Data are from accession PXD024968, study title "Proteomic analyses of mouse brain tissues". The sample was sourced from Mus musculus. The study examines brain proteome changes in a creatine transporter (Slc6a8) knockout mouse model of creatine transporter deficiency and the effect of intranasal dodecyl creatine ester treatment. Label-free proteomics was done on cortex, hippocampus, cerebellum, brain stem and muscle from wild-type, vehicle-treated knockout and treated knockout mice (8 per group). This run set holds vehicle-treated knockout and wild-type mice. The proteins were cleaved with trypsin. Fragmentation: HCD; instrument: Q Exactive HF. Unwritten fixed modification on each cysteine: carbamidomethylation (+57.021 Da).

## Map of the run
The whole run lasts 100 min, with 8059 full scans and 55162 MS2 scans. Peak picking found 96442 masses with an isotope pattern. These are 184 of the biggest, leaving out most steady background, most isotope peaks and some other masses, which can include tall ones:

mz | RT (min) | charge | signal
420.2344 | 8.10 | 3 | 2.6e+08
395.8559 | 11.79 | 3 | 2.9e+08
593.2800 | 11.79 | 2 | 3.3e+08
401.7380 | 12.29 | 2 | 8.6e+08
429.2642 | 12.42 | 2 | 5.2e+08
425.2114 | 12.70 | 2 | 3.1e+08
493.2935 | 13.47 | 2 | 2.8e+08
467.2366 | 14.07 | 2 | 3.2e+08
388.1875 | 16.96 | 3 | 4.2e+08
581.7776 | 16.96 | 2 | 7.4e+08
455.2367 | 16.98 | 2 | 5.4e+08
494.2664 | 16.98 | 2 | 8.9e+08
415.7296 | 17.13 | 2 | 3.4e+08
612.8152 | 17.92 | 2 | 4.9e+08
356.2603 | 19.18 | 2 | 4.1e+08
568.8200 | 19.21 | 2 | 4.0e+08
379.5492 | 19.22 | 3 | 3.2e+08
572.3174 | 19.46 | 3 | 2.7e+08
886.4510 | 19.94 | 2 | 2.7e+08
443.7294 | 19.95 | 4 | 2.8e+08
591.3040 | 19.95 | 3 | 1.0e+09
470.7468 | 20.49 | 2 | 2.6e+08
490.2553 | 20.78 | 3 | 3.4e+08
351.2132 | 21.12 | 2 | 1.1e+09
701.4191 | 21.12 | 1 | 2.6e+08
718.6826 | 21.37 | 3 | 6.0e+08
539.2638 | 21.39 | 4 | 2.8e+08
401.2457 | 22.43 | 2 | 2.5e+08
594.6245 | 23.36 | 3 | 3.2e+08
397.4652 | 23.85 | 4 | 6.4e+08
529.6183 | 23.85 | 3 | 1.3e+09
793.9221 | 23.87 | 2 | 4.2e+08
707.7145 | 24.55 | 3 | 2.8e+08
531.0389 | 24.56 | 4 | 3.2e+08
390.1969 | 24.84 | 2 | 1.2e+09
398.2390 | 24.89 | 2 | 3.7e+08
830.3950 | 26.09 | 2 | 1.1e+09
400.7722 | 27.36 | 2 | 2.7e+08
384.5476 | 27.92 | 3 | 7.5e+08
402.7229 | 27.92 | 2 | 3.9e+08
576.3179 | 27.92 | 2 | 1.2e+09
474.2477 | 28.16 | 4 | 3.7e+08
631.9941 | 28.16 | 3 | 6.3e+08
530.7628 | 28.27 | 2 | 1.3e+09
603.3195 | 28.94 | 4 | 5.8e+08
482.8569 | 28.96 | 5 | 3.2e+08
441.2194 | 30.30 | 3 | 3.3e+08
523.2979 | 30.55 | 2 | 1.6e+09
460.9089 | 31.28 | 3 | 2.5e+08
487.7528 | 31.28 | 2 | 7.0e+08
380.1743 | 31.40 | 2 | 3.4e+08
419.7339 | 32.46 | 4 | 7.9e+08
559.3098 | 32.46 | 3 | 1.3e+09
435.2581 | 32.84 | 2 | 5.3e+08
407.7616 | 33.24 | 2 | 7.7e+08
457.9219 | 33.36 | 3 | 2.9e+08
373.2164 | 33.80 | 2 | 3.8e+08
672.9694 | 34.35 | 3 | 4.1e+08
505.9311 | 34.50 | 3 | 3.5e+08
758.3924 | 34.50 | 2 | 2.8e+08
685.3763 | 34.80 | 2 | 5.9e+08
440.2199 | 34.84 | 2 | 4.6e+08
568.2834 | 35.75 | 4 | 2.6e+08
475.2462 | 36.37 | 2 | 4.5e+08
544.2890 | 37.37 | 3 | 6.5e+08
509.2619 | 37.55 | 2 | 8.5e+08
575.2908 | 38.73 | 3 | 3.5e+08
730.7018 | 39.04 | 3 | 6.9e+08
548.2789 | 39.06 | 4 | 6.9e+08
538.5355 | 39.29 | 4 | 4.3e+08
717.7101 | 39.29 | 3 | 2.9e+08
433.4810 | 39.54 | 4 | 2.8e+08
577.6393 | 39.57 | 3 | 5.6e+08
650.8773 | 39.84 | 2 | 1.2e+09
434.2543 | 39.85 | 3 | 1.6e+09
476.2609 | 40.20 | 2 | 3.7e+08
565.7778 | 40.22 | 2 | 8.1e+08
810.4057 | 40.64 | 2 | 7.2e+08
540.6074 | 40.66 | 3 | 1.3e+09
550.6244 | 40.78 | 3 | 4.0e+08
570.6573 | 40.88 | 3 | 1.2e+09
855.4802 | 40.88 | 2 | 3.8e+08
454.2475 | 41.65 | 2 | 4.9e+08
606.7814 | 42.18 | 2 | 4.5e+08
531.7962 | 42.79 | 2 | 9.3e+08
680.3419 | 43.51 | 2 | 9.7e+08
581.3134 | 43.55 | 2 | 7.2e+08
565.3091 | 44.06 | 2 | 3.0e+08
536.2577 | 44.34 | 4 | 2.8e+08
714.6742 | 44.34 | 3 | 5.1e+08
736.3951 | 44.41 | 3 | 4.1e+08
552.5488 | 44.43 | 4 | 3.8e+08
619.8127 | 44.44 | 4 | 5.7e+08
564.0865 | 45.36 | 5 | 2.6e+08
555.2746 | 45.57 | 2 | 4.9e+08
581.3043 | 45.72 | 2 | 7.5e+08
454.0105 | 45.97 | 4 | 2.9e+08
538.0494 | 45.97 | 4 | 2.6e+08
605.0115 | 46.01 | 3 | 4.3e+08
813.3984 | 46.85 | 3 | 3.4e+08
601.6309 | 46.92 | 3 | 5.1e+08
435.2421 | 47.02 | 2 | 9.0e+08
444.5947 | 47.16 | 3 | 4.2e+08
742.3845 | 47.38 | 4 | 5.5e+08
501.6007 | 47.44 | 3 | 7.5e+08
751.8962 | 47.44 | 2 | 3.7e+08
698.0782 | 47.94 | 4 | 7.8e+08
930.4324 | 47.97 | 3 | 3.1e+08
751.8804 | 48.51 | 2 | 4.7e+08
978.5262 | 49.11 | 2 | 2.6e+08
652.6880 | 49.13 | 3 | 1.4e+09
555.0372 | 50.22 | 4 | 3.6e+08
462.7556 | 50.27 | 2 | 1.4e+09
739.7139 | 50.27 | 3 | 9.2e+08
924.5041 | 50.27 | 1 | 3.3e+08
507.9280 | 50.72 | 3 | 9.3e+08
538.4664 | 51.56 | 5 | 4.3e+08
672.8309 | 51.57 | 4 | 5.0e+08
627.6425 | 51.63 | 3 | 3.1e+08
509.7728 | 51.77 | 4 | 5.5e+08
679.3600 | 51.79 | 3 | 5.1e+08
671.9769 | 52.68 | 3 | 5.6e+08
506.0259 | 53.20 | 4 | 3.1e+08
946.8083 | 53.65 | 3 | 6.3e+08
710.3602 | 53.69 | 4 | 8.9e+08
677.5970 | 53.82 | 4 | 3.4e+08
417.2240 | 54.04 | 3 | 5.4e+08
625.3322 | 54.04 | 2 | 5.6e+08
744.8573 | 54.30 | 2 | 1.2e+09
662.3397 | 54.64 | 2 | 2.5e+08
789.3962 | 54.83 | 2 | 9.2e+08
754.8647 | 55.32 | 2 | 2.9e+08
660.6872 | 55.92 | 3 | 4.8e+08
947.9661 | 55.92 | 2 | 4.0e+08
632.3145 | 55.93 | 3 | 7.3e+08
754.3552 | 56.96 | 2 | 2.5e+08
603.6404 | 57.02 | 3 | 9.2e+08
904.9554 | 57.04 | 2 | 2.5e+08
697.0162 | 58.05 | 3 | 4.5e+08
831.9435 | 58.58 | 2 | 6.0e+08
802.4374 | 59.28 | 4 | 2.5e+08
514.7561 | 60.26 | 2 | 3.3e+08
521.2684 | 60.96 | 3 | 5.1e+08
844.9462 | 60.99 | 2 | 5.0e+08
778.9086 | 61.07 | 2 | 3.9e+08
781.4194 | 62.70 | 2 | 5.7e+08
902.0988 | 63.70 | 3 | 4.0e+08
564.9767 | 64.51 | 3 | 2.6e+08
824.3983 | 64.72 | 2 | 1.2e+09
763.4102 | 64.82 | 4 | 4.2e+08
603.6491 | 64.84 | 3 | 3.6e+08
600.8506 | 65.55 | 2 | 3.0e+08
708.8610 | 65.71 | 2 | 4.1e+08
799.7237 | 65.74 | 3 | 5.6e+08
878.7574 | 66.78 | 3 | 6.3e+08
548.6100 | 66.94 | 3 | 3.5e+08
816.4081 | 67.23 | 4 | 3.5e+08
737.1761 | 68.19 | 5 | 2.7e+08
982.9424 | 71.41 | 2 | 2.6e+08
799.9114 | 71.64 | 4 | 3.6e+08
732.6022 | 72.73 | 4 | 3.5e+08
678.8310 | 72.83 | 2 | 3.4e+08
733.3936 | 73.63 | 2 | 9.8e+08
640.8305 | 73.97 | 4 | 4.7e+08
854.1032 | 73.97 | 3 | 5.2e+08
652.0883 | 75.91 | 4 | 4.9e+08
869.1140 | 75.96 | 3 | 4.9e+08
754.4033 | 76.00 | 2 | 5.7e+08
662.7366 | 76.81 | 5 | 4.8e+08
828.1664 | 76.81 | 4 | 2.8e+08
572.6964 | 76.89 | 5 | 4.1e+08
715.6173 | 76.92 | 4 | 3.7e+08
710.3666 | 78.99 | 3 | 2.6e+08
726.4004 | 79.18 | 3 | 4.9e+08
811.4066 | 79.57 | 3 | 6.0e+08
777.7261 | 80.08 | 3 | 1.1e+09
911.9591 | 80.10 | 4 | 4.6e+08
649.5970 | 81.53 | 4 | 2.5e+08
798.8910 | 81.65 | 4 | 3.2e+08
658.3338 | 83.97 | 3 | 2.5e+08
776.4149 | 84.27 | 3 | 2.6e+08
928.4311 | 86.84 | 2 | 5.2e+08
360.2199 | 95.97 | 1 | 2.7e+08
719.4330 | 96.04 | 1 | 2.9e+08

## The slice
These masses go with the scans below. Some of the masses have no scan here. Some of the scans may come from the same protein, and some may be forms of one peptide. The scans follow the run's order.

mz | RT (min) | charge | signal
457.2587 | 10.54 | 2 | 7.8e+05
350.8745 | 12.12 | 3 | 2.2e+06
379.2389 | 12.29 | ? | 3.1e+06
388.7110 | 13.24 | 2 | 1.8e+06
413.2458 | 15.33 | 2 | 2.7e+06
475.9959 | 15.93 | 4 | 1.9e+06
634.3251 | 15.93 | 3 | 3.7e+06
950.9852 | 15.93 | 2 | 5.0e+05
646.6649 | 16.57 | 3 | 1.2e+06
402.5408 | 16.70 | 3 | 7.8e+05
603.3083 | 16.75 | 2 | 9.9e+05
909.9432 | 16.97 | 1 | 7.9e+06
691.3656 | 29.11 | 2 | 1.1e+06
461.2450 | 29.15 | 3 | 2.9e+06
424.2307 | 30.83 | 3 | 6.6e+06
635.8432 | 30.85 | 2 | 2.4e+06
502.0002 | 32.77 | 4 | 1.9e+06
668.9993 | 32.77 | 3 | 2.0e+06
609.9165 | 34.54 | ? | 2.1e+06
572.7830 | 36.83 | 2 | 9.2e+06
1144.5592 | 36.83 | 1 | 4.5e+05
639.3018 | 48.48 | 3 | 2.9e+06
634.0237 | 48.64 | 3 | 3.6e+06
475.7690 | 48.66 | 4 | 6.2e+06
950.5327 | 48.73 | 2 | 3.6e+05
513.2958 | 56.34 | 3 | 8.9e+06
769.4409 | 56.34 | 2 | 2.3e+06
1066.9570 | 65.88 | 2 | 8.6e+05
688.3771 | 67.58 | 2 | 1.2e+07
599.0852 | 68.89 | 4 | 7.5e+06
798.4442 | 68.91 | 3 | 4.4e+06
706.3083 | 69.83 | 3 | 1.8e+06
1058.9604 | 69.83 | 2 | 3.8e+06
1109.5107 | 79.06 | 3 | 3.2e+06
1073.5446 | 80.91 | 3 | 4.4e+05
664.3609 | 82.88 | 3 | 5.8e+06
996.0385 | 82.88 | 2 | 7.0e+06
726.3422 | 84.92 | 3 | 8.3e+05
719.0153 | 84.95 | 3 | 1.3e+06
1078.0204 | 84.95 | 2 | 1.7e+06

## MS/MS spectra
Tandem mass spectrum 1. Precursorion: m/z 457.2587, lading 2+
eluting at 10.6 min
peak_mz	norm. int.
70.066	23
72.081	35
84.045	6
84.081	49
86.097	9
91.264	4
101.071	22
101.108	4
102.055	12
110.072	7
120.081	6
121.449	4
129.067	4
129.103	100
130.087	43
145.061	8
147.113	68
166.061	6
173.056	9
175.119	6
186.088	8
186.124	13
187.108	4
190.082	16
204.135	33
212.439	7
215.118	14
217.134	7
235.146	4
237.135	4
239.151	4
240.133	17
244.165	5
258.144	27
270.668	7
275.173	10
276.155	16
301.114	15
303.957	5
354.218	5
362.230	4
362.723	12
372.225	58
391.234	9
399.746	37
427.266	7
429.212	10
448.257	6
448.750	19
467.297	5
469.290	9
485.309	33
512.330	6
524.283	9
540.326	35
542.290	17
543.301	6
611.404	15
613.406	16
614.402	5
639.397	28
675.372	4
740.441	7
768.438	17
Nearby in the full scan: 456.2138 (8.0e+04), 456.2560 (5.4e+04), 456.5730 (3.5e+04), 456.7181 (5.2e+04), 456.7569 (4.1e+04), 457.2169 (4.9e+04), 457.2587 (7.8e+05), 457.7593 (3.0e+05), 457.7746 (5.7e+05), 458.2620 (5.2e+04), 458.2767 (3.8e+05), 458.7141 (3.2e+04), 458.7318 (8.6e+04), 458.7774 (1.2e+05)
Ranking:
- DGQKLPAGK - 99%
Assigned peaks: y1-H2O at 129.103, y1 at 147.113, y4 at 372.225, imm(K-NH3) at 84.081, y1-NH3 at 130.087, y8++ at 399.746, y2 at 204.135, y5 at 485.309, y3-NH3 at 258.144, imm(P) at 70.066, imm(Q) at 101.071, prec-NH3++ at 448.750, b5 at 542.290, y6 at 613.406, b3 at 301.114, y2-H2O at 186.124, y7-NH3++ at 362.723, y3 at 275.173, b4 at 429.212, imm(L/I) at 86.097, b5-H2O at 524.283, y8-NH3++ at 391.234, b2 at 173.056, a2 at 145.061, int GQ at 186.088, int GQKL at 427.266, prec-H2O++ at 448.257, imm(Q-NH3) at 84.045, int QKLP at 467.297, y2-NH3 at 187.108, imm(K) at 101.108, int AG at 129.067
Probable second peptide in the scan: RIAQAVEK [z=2] - y2 at 276.155, b4 at 469.290, b5 at 540.326, b6 at 639.397, b7 at 768.438

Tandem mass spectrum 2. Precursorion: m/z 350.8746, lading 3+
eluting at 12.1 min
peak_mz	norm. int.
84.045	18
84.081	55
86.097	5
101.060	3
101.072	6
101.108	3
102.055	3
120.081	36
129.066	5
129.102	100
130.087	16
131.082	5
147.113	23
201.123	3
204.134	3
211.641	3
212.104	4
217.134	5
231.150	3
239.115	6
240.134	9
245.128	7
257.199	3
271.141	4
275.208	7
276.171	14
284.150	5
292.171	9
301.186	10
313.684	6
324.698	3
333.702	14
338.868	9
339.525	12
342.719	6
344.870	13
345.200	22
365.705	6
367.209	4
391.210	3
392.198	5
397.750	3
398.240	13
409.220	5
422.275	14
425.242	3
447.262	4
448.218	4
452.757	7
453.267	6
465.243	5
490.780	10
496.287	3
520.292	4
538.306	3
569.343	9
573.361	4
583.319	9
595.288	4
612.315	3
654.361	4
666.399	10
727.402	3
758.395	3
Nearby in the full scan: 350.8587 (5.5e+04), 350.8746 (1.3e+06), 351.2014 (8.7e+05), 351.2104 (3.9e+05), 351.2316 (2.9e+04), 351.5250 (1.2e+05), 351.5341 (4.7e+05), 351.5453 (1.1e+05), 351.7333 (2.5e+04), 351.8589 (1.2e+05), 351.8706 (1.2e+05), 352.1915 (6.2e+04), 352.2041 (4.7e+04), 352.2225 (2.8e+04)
Ranking:
- QQKPFFKK - 99%
Assigned peaks: y1-H2O at 129.102, imm(K-NH3) at 84.081, imm(F) at 120.081, y1 at 147.113, prec-NH3+++ at 345.200, imm(Q-NH3) at 84.045, y1-NH3 at 130.087, y5++ at 333.702, y3 at 422.275, prec-H2O+++ at 344.870, y5 at 666.399, y4 at 569.343, b7++ at 452.757, y2 at 275.208, b2-H2O at 239.115, y7-NH3++ at 453.267, a1 at 101.072, b4-NH3 at 465.243, int PFF at 392.198, int KPFF at 520.292, b3-H2O at 367.209, imm(K) at 101.108, y3++ at 211.641, b5-NH3 at 612.315, b6-H2O at 758.395, y2-H2O at 257.199, y6++ at 397.750

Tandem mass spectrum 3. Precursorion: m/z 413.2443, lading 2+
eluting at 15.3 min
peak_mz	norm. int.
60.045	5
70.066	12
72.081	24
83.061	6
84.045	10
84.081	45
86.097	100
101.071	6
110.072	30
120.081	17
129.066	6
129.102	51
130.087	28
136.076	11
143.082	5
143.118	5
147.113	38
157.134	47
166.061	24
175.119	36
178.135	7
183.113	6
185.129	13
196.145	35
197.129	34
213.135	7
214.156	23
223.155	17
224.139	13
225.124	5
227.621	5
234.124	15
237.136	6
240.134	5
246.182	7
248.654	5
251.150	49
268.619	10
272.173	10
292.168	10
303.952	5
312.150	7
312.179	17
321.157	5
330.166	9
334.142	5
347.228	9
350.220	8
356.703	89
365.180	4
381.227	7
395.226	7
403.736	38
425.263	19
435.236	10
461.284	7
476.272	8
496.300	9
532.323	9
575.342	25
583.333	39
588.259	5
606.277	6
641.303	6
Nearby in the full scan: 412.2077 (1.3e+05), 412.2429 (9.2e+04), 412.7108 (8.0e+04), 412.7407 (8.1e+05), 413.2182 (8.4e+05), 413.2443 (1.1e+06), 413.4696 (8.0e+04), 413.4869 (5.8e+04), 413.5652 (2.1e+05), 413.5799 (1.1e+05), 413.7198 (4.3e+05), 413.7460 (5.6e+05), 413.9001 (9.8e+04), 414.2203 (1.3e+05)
Ranking:
- LHVETVK - 99%
Assigned peaks: imm(L/I) at 86.097, y6++ at 356.703, y1-H2O at 129.102, b2 at 251.150, imm(K-NH3) at 84.081, y1 at 147.113, imm(H) at 110.072, y1-NH3 at 130.087, y5 at 575.342, imm(V) at 72.081, a2 at 223.155, imm(E-H2O) at 84.045, y3 at 347.228, int VET at 330.166, y4 at 476.272, b3 at 350.220, y2 at 246.182, b4++ at 240.134

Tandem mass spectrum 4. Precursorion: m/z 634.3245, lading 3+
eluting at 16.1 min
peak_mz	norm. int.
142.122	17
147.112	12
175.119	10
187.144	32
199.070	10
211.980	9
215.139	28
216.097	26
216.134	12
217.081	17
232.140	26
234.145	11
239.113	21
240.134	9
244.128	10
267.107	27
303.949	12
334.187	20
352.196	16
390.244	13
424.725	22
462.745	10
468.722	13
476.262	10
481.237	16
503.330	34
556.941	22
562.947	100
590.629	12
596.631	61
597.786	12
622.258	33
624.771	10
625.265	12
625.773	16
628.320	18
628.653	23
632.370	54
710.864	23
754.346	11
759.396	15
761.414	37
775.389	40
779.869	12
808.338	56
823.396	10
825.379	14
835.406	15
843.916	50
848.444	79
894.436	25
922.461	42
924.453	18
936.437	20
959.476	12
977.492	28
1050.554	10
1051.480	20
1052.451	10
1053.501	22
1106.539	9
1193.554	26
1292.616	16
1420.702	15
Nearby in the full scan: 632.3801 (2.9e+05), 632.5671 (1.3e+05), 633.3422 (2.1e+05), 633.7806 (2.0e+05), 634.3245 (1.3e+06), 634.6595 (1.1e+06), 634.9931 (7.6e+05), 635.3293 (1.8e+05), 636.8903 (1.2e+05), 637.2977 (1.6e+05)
Ranking:
- ITHEKVSEESEELRSK - 99%
Assigned peaks: y14+++ at 562.947, y7 at 848.444, y15+++ at 596.631, y5 at 632.370, y14++ at 843.916, y13++ at 775.389, y6 at 761.414, y4 at 503.330, a2 at 187.144, b2 at 215.139, y8 at 977.492, int HE at 267.107, y10 at 1193.554, y15++ at 894.436, y12++ at 710.864, prec-NH3+++ at 628.653, y7++ at 424.725, b9 at 1053.501, int TH at 239.113, b3-H2O at 334.187, prec-H2O+++ at 628.320, int SE at 217.081, y11 at 1292.616, b4 at 481.237, b3 at 352.196, y14-NH3++ at 835.406, y12 at 1420.702, y3 at 390.244, y2-H2O at 216.134, y8-H2O at 959.476, y1 at 147.112, y2 at 234.145, int SE-H2O at 199.070, b8++ at 462.745, y9 at 1106.539

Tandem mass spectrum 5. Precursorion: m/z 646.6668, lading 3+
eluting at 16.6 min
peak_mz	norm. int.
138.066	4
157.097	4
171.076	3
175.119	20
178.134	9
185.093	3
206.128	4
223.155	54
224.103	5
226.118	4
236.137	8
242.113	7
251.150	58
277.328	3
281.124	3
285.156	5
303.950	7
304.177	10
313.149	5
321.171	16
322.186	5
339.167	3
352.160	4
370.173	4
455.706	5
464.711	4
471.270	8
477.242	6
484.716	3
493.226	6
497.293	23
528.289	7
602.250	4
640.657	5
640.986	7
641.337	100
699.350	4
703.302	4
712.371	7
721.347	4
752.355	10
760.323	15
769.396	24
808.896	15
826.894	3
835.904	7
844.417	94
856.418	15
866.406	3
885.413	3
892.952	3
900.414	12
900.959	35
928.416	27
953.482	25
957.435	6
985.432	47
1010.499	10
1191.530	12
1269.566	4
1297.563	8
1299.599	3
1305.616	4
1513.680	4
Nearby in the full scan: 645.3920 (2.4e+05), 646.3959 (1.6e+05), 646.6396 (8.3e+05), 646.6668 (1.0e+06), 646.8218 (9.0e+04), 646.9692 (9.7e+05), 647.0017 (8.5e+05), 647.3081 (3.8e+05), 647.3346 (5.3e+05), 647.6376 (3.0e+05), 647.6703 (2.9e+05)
Ranking:
- HLALSNNFRGESDGHKR - 90%
Assigned peaks: y15++ at 844.417, b2 at 251.150, a2 at 223.155, y16++ at 900.959, y4 at 497.293, y1 at 175.119, y14++ at 808.896, y13++ at 752.355, b3-H2O at 304.177, y15-NH3++ at 835.904, prec-NH3+++ at 640.986, prec-H2O+++ at 640.657, b3 at 322.186, b13++ at 721.347, y6 at 699.350, y8 at 885.413

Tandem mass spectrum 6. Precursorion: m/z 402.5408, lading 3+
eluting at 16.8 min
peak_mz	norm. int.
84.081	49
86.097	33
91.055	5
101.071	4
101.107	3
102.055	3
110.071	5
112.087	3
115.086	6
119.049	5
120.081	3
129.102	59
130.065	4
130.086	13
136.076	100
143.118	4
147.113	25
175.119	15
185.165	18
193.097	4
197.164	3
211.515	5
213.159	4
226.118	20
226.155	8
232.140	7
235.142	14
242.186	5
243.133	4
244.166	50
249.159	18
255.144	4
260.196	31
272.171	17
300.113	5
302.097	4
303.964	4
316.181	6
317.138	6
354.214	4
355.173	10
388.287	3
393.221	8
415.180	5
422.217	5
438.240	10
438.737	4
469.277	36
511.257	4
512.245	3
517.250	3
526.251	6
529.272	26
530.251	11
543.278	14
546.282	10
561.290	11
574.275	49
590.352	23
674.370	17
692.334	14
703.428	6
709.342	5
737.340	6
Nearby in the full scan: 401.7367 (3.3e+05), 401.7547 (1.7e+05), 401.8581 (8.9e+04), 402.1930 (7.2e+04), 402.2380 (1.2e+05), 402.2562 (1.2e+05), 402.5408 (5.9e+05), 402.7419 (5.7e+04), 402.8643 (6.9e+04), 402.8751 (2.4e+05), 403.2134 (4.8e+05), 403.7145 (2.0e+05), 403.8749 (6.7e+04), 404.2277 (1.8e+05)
Ranking:
- CRVTGYPQPK - 99%
Assigned peaks: imm(Y) at 136.076, y1-H2O at 129.102, y2 at 244.166, b5 at 574.275, imm(K-NH3) at 84.081, y4 at 469.277, y1 at 147.113, y4++ at 235.142, y1-NH3 at 130.086, b9++ at 530.251, a5 at 546.282, y2-H2O at 226.155, b2 at 317.138, b6 at 737.340, a6 at 709.342, b2-NH3 at 300.113, imm(Q) at 101.071, y3-H2O at 354.214, b4 at 517.250, imm(R-NH3) at 112.087, imm(K) at 101.107

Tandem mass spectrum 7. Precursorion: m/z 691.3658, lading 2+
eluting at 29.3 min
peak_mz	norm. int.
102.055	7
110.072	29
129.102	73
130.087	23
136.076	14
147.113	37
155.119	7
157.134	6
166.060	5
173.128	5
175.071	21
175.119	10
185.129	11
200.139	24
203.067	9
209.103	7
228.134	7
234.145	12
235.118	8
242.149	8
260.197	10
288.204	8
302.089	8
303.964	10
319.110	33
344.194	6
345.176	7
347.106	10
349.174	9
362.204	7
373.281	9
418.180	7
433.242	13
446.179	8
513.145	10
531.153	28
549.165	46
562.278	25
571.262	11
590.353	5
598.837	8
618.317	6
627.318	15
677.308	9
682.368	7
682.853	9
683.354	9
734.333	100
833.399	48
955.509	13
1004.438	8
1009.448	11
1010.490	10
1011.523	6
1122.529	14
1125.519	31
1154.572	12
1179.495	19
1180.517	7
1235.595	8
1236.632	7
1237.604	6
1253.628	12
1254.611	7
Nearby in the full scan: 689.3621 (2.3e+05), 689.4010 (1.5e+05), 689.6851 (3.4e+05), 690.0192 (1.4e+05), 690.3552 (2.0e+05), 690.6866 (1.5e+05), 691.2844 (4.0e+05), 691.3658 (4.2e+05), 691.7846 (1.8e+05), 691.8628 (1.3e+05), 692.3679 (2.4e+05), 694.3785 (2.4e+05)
Ranking:
- KKDESYEELLK - 99%
Assigned peaks: b6-NH3 at 734.333, y1-H2O at 129.102, y1 at 147.113, y1-NH3 at 130.087, y10++ at 627.318, b9 at 1122.529, imm(Y) at 136.076, y10 at 1253.628, b8 at 1009.448, y2 at 260.197, prec-NH3++ isotope at 683.354, y3 at 373.281, prec-NH3++ at 682.853, imm(E) at 102.055, b10++ at 618.317

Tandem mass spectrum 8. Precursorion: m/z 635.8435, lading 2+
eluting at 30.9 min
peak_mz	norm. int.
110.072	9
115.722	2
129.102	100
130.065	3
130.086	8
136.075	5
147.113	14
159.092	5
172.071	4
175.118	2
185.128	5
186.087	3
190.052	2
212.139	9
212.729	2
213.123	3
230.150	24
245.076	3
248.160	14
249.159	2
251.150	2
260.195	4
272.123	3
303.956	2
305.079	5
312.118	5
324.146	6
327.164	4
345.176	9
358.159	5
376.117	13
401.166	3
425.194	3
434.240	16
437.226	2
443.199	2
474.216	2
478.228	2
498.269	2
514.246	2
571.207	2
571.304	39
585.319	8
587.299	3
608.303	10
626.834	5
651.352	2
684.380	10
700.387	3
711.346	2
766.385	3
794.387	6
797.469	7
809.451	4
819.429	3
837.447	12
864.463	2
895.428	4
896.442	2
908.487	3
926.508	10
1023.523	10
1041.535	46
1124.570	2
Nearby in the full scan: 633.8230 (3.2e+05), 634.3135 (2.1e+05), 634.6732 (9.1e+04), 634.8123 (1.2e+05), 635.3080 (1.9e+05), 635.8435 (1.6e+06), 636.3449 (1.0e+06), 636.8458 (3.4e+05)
Ranking:
- TKDELLHWTK - 99%
Assigned peaks: y1-H2O at 129.102, y8 at 1041.535, y4 at 571.304, b2 at 230.150, y3 at 434.240, y2 at 248.160, y1 at 147.113, b7 at 837.447, y5 at 684.380, b8 at 1023.523, y7 at 926.508, b3 at 345.176, imm(H) at 110.072, b2-H2O at 212.139, y9++ at 585.319, y1-NH3 at 130.086, y6 at 797.469, int HW at 324.146, imm(W) at 159.092, int DEL at 358.159, prec-H2O++ at 626.834, a7 at 809.451, b3-H2O at 327.164, b6 at 700.387, b7-H2O at 819.429, b5 at 587.299, int DE at 245.076, b2-NH3 at 213.123, int HWT at 425.194, b9 at 1124.570, int LH at 251.150, int LHW at 437.226, b4 at 474.216

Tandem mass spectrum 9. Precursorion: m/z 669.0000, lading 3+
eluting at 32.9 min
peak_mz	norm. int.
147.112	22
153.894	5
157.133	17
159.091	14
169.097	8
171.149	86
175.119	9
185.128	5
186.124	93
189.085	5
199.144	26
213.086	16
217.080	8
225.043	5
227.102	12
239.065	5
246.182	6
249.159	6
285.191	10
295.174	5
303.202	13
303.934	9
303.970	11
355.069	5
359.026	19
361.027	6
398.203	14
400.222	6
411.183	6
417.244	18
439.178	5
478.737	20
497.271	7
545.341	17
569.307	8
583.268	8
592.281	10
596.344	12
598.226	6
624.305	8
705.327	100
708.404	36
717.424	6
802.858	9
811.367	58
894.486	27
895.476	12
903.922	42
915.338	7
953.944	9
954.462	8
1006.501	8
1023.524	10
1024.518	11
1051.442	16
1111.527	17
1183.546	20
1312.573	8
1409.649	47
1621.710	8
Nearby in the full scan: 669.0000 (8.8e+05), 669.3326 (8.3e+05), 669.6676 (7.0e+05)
Ranking:
- VVGKPDPECEWYKNGVK - 99%
Assigned peaks: y11++ at 705.327, int GK at 186.124, a2 at 171.149, y13++ at 811.367, y11 at 1409.649, y15++ at 903.922, y6 at 708.404, y7 at 894.486, b2 at 199.144, y1 at 147.112, y9 at 1183.546, y4 at 417.244, y5 at 545.341, int PD at 213.086, int GKPD at 398.203, imm(W) at 159.091, y3 at 303.202, int PE at 227.102, b6 at 596.344, y9++ at 592.281, y3-H2O at 285.191, y8 at 1023.524, y13-NH3++ at 802.858, y13 at 1621.710, y8-NH3 at 1006.501, y9-H2O++ at 583.268, y2 at 246.182, y4-NH3 at 400.222

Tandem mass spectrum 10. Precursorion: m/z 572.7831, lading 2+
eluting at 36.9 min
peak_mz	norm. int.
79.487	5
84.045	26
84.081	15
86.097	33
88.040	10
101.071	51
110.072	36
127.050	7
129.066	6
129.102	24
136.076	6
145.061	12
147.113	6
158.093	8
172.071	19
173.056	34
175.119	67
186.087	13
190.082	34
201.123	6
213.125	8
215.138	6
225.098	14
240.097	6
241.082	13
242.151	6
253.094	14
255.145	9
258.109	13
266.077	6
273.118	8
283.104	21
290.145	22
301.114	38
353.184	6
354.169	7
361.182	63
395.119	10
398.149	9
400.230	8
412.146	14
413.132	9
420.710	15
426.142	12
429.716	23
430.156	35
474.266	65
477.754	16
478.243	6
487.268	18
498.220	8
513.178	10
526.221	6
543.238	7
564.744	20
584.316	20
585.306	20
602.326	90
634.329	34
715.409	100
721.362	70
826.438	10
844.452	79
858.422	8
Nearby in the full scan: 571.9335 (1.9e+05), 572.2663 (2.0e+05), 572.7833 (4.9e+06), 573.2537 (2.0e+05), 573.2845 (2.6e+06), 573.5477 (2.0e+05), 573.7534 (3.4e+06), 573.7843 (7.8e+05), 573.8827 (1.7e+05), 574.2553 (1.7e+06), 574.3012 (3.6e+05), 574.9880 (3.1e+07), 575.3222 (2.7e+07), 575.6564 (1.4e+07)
Ranking:
- DGQELQIADR - 99%
Assigned peaks: y6 at 715.409, y5 at 602.326, y7 at 844.452, y1 at 175.119, y4 at 474.266, y3 at 361.182, imm(Q) at 101.071, b3 at 301.114, b4 at 430.156, b2 at 173.056, imm(L/I) at 86.097, imm(E-H2O) at 84.045, y2 at 290.145, b3-H2O at 283.104, y5-H2O at 584.316, y8-H2O++ at 477.754, b4-H2O at 412.146, int QE at 258.109, int GQ at 186.087, a2 at 145.061, y7-H2O at 826.438, a1 at 88.040, b4-NH3 at 413.132, y1-NH3 at 158.093, a3 at 273.118, b5 at 543.238, int LQ at 242.151, int QE-H2O at 240.097, y8-NH3++ at 478.243

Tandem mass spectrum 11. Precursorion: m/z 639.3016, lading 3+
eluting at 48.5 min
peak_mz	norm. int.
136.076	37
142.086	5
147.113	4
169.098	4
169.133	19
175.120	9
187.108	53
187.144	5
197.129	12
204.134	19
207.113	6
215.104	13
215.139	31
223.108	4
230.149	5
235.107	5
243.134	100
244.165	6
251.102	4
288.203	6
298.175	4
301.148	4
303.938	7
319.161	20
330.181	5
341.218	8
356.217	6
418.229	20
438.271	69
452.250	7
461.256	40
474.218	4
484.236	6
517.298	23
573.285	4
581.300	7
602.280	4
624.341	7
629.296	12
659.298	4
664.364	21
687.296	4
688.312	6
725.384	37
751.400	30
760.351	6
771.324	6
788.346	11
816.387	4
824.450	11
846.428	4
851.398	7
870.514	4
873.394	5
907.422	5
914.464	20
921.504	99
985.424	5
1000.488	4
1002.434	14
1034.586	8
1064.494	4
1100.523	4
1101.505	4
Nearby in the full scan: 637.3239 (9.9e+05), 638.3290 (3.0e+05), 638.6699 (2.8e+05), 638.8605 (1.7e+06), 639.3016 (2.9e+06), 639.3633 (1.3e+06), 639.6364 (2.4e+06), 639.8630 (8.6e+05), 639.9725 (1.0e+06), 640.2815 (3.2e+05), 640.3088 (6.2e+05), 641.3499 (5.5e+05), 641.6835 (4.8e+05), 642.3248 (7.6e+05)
Ranking:
- DVTKEDQGEYSFVVDGK - 99%
Assigned peaks: a2 at 187.108, imm(Y) at 136.076, y7 at 751.400, y5 at 517.298, y6 at 664.364, y4 at 418.229, y3 at 319.161, y8 at 914.464, y2 at 204.134, b9 at 1002.434, b2 at 215.104, y15++ at 851.398, b6 at 688.312, b9-NH3 at 985.424, b8 at 873.394, b5 at 573.285, y3-H2O at 301.148, y10 at 1100.523, int TKED at 474.218, y1 at 147.113
Probable second peptide in the scan: LEIPVTGEPPPK [z=2] - b2 at 243.134, y2 at 244.165, y3 at 341.218, b3 at 356.217, y4 at 438.271, y7 at 725.384, y8 at 824.450, y9 at 921.504, y10 at 1034.586

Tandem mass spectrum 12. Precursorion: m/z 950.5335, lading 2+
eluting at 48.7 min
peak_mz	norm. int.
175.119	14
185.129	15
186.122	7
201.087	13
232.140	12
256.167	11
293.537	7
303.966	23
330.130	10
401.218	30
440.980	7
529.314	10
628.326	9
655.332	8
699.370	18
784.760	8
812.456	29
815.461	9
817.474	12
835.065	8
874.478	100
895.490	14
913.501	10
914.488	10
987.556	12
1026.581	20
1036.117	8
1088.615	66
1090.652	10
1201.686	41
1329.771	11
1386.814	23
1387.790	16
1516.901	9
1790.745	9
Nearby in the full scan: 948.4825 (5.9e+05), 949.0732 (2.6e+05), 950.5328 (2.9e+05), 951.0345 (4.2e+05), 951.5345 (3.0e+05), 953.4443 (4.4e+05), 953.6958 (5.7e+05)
Ranking:
- ALAEEGKITIPTFKPER - 99%
Assigned peaks: y7 at 874.478, y9 at 1088.615, y10 at 1201.686, y3 at 401.218, b8 at 812.456, y12 at 1386.814, b10 at 1026.581, b7 at 699.370, b2 at 185.129, y1 at 175.119, b9-H2O at 895.490, int AE at 201.087, y8 at 987.556, b3 at 256.167, y11 at 1329.771, b9 at 913.501, int AEE at 330.130, y4 at 529.314

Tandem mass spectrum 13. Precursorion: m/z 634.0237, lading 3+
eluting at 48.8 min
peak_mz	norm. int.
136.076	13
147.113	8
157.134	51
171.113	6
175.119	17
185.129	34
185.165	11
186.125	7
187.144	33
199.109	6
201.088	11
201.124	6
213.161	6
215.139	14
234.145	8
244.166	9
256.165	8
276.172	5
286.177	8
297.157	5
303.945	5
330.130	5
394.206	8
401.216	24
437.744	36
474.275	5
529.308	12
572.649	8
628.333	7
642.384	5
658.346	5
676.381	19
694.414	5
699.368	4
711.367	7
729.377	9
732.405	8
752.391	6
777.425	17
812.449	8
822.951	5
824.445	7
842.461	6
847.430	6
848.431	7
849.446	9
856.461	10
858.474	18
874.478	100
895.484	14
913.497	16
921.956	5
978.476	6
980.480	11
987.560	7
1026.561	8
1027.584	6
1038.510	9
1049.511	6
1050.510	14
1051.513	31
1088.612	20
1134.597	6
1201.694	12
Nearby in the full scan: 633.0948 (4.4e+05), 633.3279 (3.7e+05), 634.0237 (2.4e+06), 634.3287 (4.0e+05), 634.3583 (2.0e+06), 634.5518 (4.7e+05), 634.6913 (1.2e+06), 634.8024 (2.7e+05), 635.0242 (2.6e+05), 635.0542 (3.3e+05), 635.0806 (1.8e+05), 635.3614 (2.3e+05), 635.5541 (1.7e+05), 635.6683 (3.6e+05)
Same neutral mass as scan 12, in a different charge state and at about the same time. The peaks in common include that scan's b9, y1, y3, y4, y7, y8, y9 and y10.
Ranking:
- ALAEEGKITIPTFKPER - 99%
Assigned peaks: y7 at 874.478, a2 at 157.134, y7++ at 437.744, b2 at 185.129, int IT-CO at 187.144, y3 at 401.216, y9 at 1088.612, y5 at 676.381, y15++ at 858.474, y1 at 175.119, y6 at 777.425, b9 at 913.497, int IT at 215.139, b9-H2O at 895.484, y10 at 1201.694, y4 at 529.308, int AE at 201.088, y7-H2O at 856.461, y15+++ at 572.649, b3 at 256.165, b8 at 812.449, int GK at 186.125, y8 at 987.560, int PT-CO at 171.113, int PT at 199.109, int FK at 276.172, int AEE at 330.130, y14++ at 822.951, b7 at 699.368

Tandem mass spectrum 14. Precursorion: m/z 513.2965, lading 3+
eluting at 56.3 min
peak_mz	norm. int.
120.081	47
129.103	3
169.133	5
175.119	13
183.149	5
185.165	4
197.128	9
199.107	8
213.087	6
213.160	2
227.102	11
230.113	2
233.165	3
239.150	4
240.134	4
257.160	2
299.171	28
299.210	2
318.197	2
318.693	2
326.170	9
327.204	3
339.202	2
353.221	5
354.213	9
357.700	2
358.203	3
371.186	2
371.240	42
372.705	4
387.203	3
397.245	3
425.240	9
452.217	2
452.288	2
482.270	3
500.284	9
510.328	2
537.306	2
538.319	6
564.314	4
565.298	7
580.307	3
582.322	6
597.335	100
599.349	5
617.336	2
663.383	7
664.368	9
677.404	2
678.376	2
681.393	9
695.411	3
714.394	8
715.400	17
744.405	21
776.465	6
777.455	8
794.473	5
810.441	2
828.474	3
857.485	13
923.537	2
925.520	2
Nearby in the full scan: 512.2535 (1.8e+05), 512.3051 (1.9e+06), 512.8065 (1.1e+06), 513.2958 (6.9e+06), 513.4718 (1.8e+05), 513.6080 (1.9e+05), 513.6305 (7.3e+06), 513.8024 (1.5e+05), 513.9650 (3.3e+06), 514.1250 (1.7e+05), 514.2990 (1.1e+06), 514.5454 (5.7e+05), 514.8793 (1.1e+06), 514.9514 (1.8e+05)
Ranking:
- QKPDIVLFPEPVR - 99%
Assigned peaks: y5 at 597.335, b2-H2O++ at 120.081, y3 at 371.240, y5++ at 299.171, y6 at 744.405, y1 at 175.119, y7 at 857.485, int PE at 227.102, b6-NH3 at 664.368, b3 at 354.213, int PDI at 326.170, b6 at 681.393, int PDIV at 425.240, y4 at 500.284, int PV at 197.128, int PE-CO at 199.107, b7-NH3 at 777.455, b6-H2O at 663.383, b5-NH3 at 565.298, int PD at 213.087, b5 at 582.322, b7-H2O at 776.465, int PDIVL at 538.319, b7 at 794.473, int PV-CO at 169.133, y6++ at 372.705, int IV-CO at 185.165, b5-H2O at 564.314, b2-H2O at 239.150, b2-NH3 at 240.134, y4-H2O at 482.270, y5-NH3 at 580.307, int IV at 213.160, b8-H2O at 923.537, b2 at 257.160, b4-NH3 at 452.217

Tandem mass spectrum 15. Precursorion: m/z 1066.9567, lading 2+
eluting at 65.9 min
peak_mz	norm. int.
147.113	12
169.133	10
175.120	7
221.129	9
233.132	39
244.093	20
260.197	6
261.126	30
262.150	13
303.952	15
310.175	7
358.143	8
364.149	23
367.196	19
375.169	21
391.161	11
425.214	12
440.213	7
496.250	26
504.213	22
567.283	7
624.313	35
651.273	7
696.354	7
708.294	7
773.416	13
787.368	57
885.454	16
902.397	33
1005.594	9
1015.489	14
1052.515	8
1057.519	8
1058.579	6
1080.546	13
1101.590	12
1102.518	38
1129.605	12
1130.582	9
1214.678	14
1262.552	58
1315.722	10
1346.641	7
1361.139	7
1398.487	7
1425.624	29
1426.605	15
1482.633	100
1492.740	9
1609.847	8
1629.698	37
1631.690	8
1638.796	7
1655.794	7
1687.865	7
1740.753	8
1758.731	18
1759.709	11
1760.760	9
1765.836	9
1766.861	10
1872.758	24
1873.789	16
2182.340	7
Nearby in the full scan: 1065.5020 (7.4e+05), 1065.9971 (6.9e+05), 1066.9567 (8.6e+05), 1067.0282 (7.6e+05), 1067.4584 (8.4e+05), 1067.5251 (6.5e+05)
Ranking:
- M(+15.99)INEFGYCSLDYGAAYSR - 99%
Assigned peaks: y13 at 1482.633, y11 at 1262.552, y7 at 787.368, a2 at 233.132, y10 at 1102.518, y14 at 1629.698, y6 at 624.313, y8 at 902.397, b2 at 261.126, y12 at 1425.624, y4 at 496.250, y16 at 1872.758, b4 at 504.213, b3 at 375.169, int NE at 244.093, y15 at 1758.731, y9 at 1015.489, y2 at 262.150, y3 at 425.214, int NEF at 391.161, b3-NH3 at 358.143, y15-H2O at 1740.753, b4-CH4SO at 440.213, b6 at 708.294, y1 at 175.120, y5 at 567.283, b5 at 651.273

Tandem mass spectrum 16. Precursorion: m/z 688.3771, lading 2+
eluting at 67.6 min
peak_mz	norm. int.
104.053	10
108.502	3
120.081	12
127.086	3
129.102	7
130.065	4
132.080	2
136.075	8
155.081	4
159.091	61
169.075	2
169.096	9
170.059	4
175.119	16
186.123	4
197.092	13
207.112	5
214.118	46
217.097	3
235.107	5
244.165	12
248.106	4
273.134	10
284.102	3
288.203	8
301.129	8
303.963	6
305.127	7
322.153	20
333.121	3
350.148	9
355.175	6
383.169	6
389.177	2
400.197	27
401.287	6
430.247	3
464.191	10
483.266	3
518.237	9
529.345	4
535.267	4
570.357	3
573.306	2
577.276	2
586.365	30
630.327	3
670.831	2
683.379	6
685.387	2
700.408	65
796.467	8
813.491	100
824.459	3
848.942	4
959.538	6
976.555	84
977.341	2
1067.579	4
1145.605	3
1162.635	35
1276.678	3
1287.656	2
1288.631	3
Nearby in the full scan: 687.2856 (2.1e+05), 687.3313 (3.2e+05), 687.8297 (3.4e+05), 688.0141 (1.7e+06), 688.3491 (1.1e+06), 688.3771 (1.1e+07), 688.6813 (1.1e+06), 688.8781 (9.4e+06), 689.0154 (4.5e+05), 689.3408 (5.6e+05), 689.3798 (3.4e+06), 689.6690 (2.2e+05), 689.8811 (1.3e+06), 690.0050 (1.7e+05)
Ranking:
- VNWYLNGQLIR - 99%
Assigned peaks: y7 at 813.491, y8 at 976.555, y6 at 700.408, imm(W) at 159.091, b2 at 214.118, y9 at 1162.635, y5 at 586.365, b3 at 400.197, int WY-CO at 322.153, y1 at 175.119, b2-NH3 at 197.092, int NWY at 464.191, int NW-CO at 273.134, int WY at 350.148, int NW at 301.129, imm(Y) at 136.075, y2 at 288.203, y7-NH3 at 796.467, y8-NH3 at 959.538, b3-NH3 at 383.169, y3 at 401.287, y6-NH3 at 683.379, a2 at 186.123, y4 at 529.345, y9-NH3 at 1145.605, y10-NH3++ at 630.327, y10 at 1276.678, int NWYL at 577.276, y9-NH3++ at 573.306

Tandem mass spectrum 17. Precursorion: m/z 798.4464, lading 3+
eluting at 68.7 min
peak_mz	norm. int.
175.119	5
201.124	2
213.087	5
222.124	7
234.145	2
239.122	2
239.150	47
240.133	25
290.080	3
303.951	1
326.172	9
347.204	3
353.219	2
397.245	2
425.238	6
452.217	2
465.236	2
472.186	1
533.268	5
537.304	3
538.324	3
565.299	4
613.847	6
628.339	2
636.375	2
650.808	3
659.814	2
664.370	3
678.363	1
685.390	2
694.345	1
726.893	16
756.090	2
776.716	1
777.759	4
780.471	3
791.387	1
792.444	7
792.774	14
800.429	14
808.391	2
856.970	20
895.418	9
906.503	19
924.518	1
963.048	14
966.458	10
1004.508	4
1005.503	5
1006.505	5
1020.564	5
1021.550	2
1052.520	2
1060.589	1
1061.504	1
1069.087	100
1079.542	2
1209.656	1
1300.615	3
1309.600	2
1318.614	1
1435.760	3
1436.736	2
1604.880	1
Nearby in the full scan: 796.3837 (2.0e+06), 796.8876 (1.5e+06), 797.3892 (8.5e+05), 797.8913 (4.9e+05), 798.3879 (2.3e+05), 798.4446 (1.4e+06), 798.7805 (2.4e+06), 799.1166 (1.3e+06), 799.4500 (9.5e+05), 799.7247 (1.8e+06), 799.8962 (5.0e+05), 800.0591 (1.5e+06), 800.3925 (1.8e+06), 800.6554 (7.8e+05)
Against scan 14, the neutral mass is about 855.45 Da heavier. Shared peaks include scan 14's y1. Moved by the same mass, divided by the ion's charge: scan 14's y5++ to 726.893 (y13++ here), y6++ to 800.429 (y14++ here).
Ranking:
- QKPDIVLFPEPVRVLEGETAR - 99%
Assigned peaks: y19++ at 1069.087, b2-H2O at 239.150, b2-NH3 at 240.133, y15++ at 856.970, y16++ at 906.503, y13++ at 726.893, y14++ at 800.429, y17++ at 963.048, prec-NH3+++ at 792.774, int PDI at 326.172, prec-H2O+++ at 792.444, int PDIV at 425.238, y11++ at 613.847, int PD at 213.087, y1 at 175.119, y18++ at 1020.564, y5 at 533.268, b5-NH3 at 565.299, y13-NH3 at 1435.760, b6-NH3 at 664.370, int PDIVL at 538.324, y3 at 347.204, int PDIVLF at 685.390, b4-NH3 at 452.217, y12++ at 678.363, b8-NH3 at 924.518, y11-NH3 at 1209.656

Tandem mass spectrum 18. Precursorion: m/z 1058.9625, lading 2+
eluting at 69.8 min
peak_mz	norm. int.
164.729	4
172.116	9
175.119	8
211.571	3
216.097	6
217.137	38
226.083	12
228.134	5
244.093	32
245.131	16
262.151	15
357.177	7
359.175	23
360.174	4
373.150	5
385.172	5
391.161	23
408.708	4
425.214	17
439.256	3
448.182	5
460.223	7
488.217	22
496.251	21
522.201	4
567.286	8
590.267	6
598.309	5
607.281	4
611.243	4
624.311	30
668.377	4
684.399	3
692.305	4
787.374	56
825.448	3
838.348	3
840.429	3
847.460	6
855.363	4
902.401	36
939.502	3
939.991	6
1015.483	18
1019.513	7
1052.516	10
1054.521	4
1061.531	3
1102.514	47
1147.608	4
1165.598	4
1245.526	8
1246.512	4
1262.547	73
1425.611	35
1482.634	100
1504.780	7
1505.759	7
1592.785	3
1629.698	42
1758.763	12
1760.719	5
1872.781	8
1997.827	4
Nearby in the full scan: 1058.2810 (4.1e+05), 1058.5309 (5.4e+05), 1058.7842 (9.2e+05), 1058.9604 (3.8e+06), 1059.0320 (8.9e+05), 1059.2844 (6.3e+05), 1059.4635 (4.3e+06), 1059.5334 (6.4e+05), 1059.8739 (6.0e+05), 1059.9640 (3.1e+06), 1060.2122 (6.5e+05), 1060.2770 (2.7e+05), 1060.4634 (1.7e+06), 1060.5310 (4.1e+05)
Relative to scan 15, this peptide measures about 15.99 Da lighter. Shared peaks include scan 15's y8, y9, y10, y11, y12, y13, y14 and y16. Moved by the same mass: scan 15's b2 to 245.131, b3 to 359.175, b4 to 488.217, b6 to 692.305.
Ranking:
- MINEFGYCSLDYGAAYSR - 99%
Assigned peaks: y13 at 1482.634, y11 at 1262.547, y7 at 787.374, y10 at 1102.514, y14 at 1629.698, a2 at 217.137, y8 at 902.401, y12 at 1425.611, int NE at 244.093, y6 at 624.311, int NEF at 391.161, b3 at 359.175, b4 at 488.217, y4 at 496.251, y9 at 1015.483, y3 at 425.214, b2 at 245.131, y2 at 262.151, int NE-H2O at 226.083, y16 at 1872.781, y1 at 175.119, y5 at 567.286, y11-NH3 at 1245.526, int INE at 357.177, a4 at 460.223, int NE-CO at 216.097, int NEFG at 448.182, int NEF-H2O at 373.150, int IN at 228.134, y6-NH3 at 607.281, b6 at 692.305, b7 at 855.363, b7-NH3 at 838.348
Probable second peptide in the scan: YASICQQNGIVPIVEPEILPDGDHDLKR [z=3] - y7 at 840.429, y9 at 1052.516, y10 at 1165.598, y13 at 1504.780

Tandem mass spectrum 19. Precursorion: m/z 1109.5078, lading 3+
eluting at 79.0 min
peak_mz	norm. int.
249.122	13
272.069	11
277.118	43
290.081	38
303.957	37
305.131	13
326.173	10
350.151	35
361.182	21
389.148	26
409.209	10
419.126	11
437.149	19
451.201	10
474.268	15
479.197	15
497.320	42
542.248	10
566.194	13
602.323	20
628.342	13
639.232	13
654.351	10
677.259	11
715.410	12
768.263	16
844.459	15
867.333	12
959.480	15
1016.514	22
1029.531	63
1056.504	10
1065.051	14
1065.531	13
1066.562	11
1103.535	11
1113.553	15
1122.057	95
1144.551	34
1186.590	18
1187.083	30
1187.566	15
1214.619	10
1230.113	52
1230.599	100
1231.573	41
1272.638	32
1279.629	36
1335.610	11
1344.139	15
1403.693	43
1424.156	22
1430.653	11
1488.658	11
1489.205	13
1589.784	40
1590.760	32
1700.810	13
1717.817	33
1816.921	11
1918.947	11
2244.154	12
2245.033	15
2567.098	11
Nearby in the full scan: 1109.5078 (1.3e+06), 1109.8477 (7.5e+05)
Ranking:
- AMFECEVSEPDITVQWMKDGQELQIADR at M+1 - 99%
Assigned peaks: y19++ at 1122.057, y9 at 1029.531, y21++ at 1230.113, y12 at 1403.693, int FE at 277.118, y13 at 1589.784, int EC at 290.081, y22++ at 1279.629, b3 at 350.151, y10 at 1144.551, y14 at 1717.817, y11 at 1272.638, y20++ isotope at 1187.083, int CEV at 389.148, y24++ at 1424.156, y3 at 361.182, y5 at 602.323, int FEC at 437.149, y20++ at 1186.590, b6 at 768.263, y23++ at 1344.139, y19-NH3++ at 1113.553, y7 at 844.459, b4 at 479.197, y4 at 474.268, y16++ at 959.480, int FE-CO at 249.122, int FECE at 566.194, b5 at 639.232, y14-NH3 at 1700.810, b7 at 867.333, y6 at 715.410, y15 at 1816.921, int EC-H2O at 272.069, a4 at 451.201, int PDI at 326.173

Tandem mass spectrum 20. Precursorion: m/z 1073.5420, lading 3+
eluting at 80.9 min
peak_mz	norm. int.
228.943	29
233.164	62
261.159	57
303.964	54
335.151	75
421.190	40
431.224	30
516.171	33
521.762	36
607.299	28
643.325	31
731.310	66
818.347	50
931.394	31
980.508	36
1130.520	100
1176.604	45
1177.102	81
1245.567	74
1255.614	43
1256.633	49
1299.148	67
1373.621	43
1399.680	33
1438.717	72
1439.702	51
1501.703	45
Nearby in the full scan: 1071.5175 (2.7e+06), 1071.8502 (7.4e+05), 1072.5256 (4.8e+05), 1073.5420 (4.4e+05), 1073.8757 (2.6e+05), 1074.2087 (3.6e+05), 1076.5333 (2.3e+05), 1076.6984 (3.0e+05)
Ranking:
- FLCTVSGTPVIEIIWQKDGAALSPSPDCR at M+1 - 90%
Assigned peaks: y11 at 1130.520, y21++ isotope at 1177.102, y2 at 335.151, y12 at 1245.567, y24++ at 1299.148, y6 at 731.310, a2 at 233.164, b2 at 261.159, y7 at 818.347, y21++ at 1176.604, y14 at 1501.703, y13 at 1373.621, y23++ at 1255.614, b3 at 421.190

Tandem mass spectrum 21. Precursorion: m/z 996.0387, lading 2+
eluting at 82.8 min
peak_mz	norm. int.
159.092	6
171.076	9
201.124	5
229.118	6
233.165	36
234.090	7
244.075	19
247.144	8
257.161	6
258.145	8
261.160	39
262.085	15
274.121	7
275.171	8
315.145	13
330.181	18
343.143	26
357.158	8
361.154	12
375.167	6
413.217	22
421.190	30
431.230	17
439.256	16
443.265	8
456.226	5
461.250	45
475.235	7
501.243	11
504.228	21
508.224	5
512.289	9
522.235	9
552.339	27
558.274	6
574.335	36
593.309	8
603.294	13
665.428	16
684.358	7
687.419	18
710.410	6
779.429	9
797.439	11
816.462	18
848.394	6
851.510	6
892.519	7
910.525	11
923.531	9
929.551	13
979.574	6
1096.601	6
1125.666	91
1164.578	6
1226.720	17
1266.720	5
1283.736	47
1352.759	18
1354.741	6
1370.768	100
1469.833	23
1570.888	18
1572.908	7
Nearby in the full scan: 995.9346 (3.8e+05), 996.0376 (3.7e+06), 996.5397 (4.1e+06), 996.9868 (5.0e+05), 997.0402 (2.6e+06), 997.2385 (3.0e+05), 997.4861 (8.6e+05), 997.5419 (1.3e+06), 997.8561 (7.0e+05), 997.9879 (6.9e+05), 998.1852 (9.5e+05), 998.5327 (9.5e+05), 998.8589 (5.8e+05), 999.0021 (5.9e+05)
Ranking:
- FLCTVSGTPVIEIIWQK - 99%
Assigned peaks: y12 at 1370.768, y9 at 1125.666, y11 at 1283.736, y3 at 461.250, b2 at 261.160, y4 at 574.335, a2 at 233.165, b3 at 421.190, int PVIEI at 552.339, int CTV-H2O at 343.143, y13 at 1469.833, b4-H2O at 504.228, int CT-H2O at 244.075, y6 at 816.462, y5 at 687.419, y12-H2O at 1352.759, y14 at 1570.888, y10 at 1226.720, int PVIE at 439.256, int PVIEII at 665.428, int CT at 262.085, int WQ at 315.145, b5-H2O at 603.294, y7 at 929.551, int CTV at 361.154, b4 at 522.235, y2 at 275.171, int LCT-H2O at 357.158, y2-NH3 at 258.145, int CT-CO at 234.090, int LC at 274.121, imm(W) at 159.092, int LCT at 375.167, b8-H2O at 848.394, y2-H2O at 257.161, int TV at 201.124, y11-NH3 at 1266.720

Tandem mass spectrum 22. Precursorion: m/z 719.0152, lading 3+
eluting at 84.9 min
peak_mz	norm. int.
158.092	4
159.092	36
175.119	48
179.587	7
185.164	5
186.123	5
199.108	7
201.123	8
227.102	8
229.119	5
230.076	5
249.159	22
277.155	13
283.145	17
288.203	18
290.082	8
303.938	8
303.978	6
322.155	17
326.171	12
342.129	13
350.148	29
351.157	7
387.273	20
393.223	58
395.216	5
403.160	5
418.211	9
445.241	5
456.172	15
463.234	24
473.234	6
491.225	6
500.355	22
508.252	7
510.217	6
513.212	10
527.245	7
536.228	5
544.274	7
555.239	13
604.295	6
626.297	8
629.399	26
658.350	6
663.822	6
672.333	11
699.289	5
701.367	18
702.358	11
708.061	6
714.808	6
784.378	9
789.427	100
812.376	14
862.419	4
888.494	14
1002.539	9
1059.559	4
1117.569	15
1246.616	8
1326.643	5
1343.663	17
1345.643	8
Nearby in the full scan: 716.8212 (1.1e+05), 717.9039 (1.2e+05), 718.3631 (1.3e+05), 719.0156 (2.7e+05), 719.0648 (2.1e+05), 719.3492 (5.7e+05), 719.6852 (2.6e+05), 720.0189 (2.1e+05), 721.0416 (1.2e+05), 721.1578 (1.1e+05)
Ranking:
- IYWYWPEDNVCELVIR - 99%
Assigned peaks: y6 at 789.427, y1 at 175.119, imm(W) at 159.092, int YW at 350.148, y5 at 629.399, b3 at 463.234, a2 at 249.159, y4 at 500.355, y3 at 387.273, y2 at 288.203, int YW-CO at 322.155, y11 at 1343.663, y9 at 1117.569, int PEDN at 456.172, b5 at 812.376, y7 at 888.494, int PED at 342.129, int PEDNV at 555.239, b2 at 277.155, y11++ at 672.333, int YWY at 513.212, y8 at 1002.539, a5 at 784.378, b4 at 626.297, int CE at 290.082, y10 at 1246.616, int PE at 227.102, int PE-CO at 199.108, y11-NH3++ at 663.822, int WYW at 536.228, y6++ at 395.216, int DN at 230.076, int YWYW at 699.289, y11-NH3 at 1326.643, y1-NH3 at 158.092

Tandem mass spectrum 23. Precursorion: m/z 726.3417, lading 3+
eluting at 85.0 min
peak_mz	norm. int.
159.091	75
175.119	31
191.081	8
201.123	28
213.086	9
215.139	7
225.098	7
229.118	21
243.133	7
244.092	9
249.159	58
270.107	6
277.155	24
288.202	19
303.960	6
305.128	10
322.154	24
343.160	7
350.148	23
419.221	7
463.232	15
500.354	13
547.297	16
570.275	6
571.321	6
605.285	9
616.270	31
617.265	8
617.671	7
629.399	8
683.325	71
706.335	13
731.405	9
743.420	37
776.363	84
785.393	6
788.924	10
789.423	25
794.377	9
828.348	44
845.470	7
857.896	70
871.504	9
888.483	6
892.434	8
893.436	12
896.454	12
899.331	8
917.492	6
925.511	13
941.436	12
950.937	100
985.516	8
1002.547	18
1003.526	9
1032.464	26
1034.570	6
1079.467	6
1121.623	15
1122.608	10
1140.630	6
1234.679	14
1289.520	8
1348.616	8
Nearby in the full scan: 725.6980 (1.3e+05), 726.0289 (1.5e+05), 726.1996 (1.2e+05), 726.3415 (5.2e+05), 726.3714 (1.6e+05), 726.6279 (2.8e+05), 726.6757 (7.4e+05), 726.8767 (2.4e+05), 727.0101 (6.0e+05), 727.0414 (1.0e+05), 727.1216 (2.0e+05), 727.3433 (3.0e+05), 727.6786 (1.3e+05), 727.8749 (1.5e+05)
Compared with scan 22, the neutral mass is about 21.98 Da heavier. Shared peaks include that scan's b3, y1, y2, y4, y5, y6, y7 and y8. Shifted by that mass, divided by the ion's charge: that scan's y11++ to 683.325.
Ranking:
- IYWYWPEDNVCELVIR, carrying a sodium ion in place of a proton (+21.982 Da) at an undetermined site - 90%
Assigned peaks: y14++ at 950.937, y12++ at 776.363, imm(W) at 159.091, y11++ at 683.325, y13++ at 857.896, a2 at 249.159, y1 at 175.119, y15++ at 1032.464, y6 at 789.423, int YW-CO at 322.154, b2 at 277.155, int YW at 350.148, y2 at 288.202, y8 at 1002.547, b3 at 463.232, y4 at 500.354, y5 at 629.399, y11-NH3 at 1348.616, y8-NH3 at 985.516, b9 at 1289.520, int EL at 243.133, int EL-CO at 215.139, y7 at 888.483, y9++ at 570.275

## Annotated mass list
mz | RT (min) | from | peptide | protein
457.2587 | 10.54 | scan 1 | DGQKLPAGK | Ttn
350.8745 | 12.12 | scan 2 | QQKPFFKK | Ttn
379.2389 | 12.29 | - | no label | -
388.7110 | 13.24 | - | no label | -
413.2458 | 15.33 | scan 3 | LHVETVK | Ttn
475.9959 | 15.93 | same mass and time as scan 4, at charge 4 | ITHEKVSEESEELRSK | Ttn
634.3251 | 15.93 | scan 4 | ITHEKVSEESEELRSK | Ttn
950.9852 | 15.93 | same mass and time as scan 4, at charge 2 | ITHEKVSEESEELRSK | Ttn
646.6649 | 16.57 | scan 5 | HLALSNNFRGESDGHKR | Ttn
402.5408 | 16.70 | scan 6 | CRVTGYPQPK | Ttn
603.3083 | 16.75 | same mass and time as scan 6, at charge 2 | CRVTGYPQPK | Ttn
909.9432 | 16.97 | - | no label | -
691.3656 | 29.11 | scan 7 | KKDESYEELLK | Ttn
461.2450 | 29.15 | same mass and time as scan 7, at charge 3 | KKDESYEELLK | Ttn
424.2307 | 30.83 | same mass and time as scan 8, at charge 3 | TKDELLHWTK | Ttn
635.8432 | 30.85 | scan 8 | TKDELLHWTK | Ttn
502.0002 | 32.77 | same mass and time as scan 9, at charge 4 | VVGKPDPECEWYKNGVK | Ttn
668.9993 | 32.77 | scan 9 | VVGKPDPECEWYKNGVK | Ttn
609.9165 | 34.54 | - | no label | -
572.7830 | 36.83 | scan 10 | DGQELQIADR | Ttn
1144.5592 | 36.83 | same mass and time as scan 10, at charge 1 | DGQELQIADR | Ttn
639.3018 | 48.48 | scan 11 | DVTKEDQGEYSFVVDGK | Ttn
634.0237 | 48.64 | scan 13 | ALAEEGKITIPTFKPER | Ttn
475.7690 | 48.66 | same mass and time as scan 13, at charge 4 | ALAEEGKITIPTFKPER | Ttn
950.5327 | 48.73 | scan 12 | ALAEEGKITIPTFKPER | Ttn
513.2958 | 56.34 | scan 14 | QKPDIVLFPEPVR | Ttn
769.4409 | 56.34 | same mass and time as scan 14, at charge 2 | QKPDIVLFPEPVR | Ttn
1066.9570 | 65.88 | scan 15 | M(+15.99)INEFGYCSLDYGAAYSR | Ttn
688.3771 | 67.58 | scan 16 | VNWYLNGQLIR | Ttn
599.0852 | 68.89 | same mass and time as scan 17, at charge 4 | QKPDIVLFPEPVRVLEGETAR | Ttn
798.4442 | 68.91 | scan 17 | QKPDIVLFPEPVRVLEGETAR | Ttn
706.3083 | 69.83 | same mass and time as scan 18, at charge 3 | MINEFGYCSLDYGAAYSR | Ttn
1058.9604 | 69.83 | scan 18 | MINEFGYCSLDYGAAYSR | Ttn
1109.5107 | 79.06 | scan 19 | AMFECEVSEPDITVQWMKDGQELQIADR at M+1 | Ttn
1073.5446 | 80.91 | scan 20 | FLCTVSGTPVIEIIWQKDGAALSPSPDCR at M+1 | Ttn
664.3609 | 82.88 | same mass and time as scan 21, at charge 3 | FLCTVSGTPVIEIIWQK | Ttn
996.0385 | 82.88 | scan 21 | FLCTVSGTPVIEIIWQK | Ttn
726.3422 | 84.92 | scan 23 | IYWYWPEDNVCELVIR with a sodium ion in place of a proton (+21.982 Da); the site is not settled | Ttn
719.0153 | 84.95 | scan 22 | IYWYWPEDNVCELVIR | Ttn
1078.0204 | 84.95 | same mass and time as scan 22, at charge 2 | IYWYWPEDNVCELVIR | Ttn

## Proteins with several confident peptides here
- Scans 1, 2, 3, 4, 5, 6, 7, 8, 9, 10, 11, 12, 13, 14, 15, 16, 17, 18, 19, 20, 21, 22 and 23: 20 peptides of Titin (Ttn, A2ASS6). These scans cover residues 1706-1713, 1759-1776, 1845-1865, 1868-1888, 1991-2006, 2028-2038, 2040-2049, 2058-2074, 2107-2123, 2130-2145, 2333-2349, 2664-2680, 2796-2802, 3081-3108, 4458-4486 and 4568-4576 of its 35213 residues.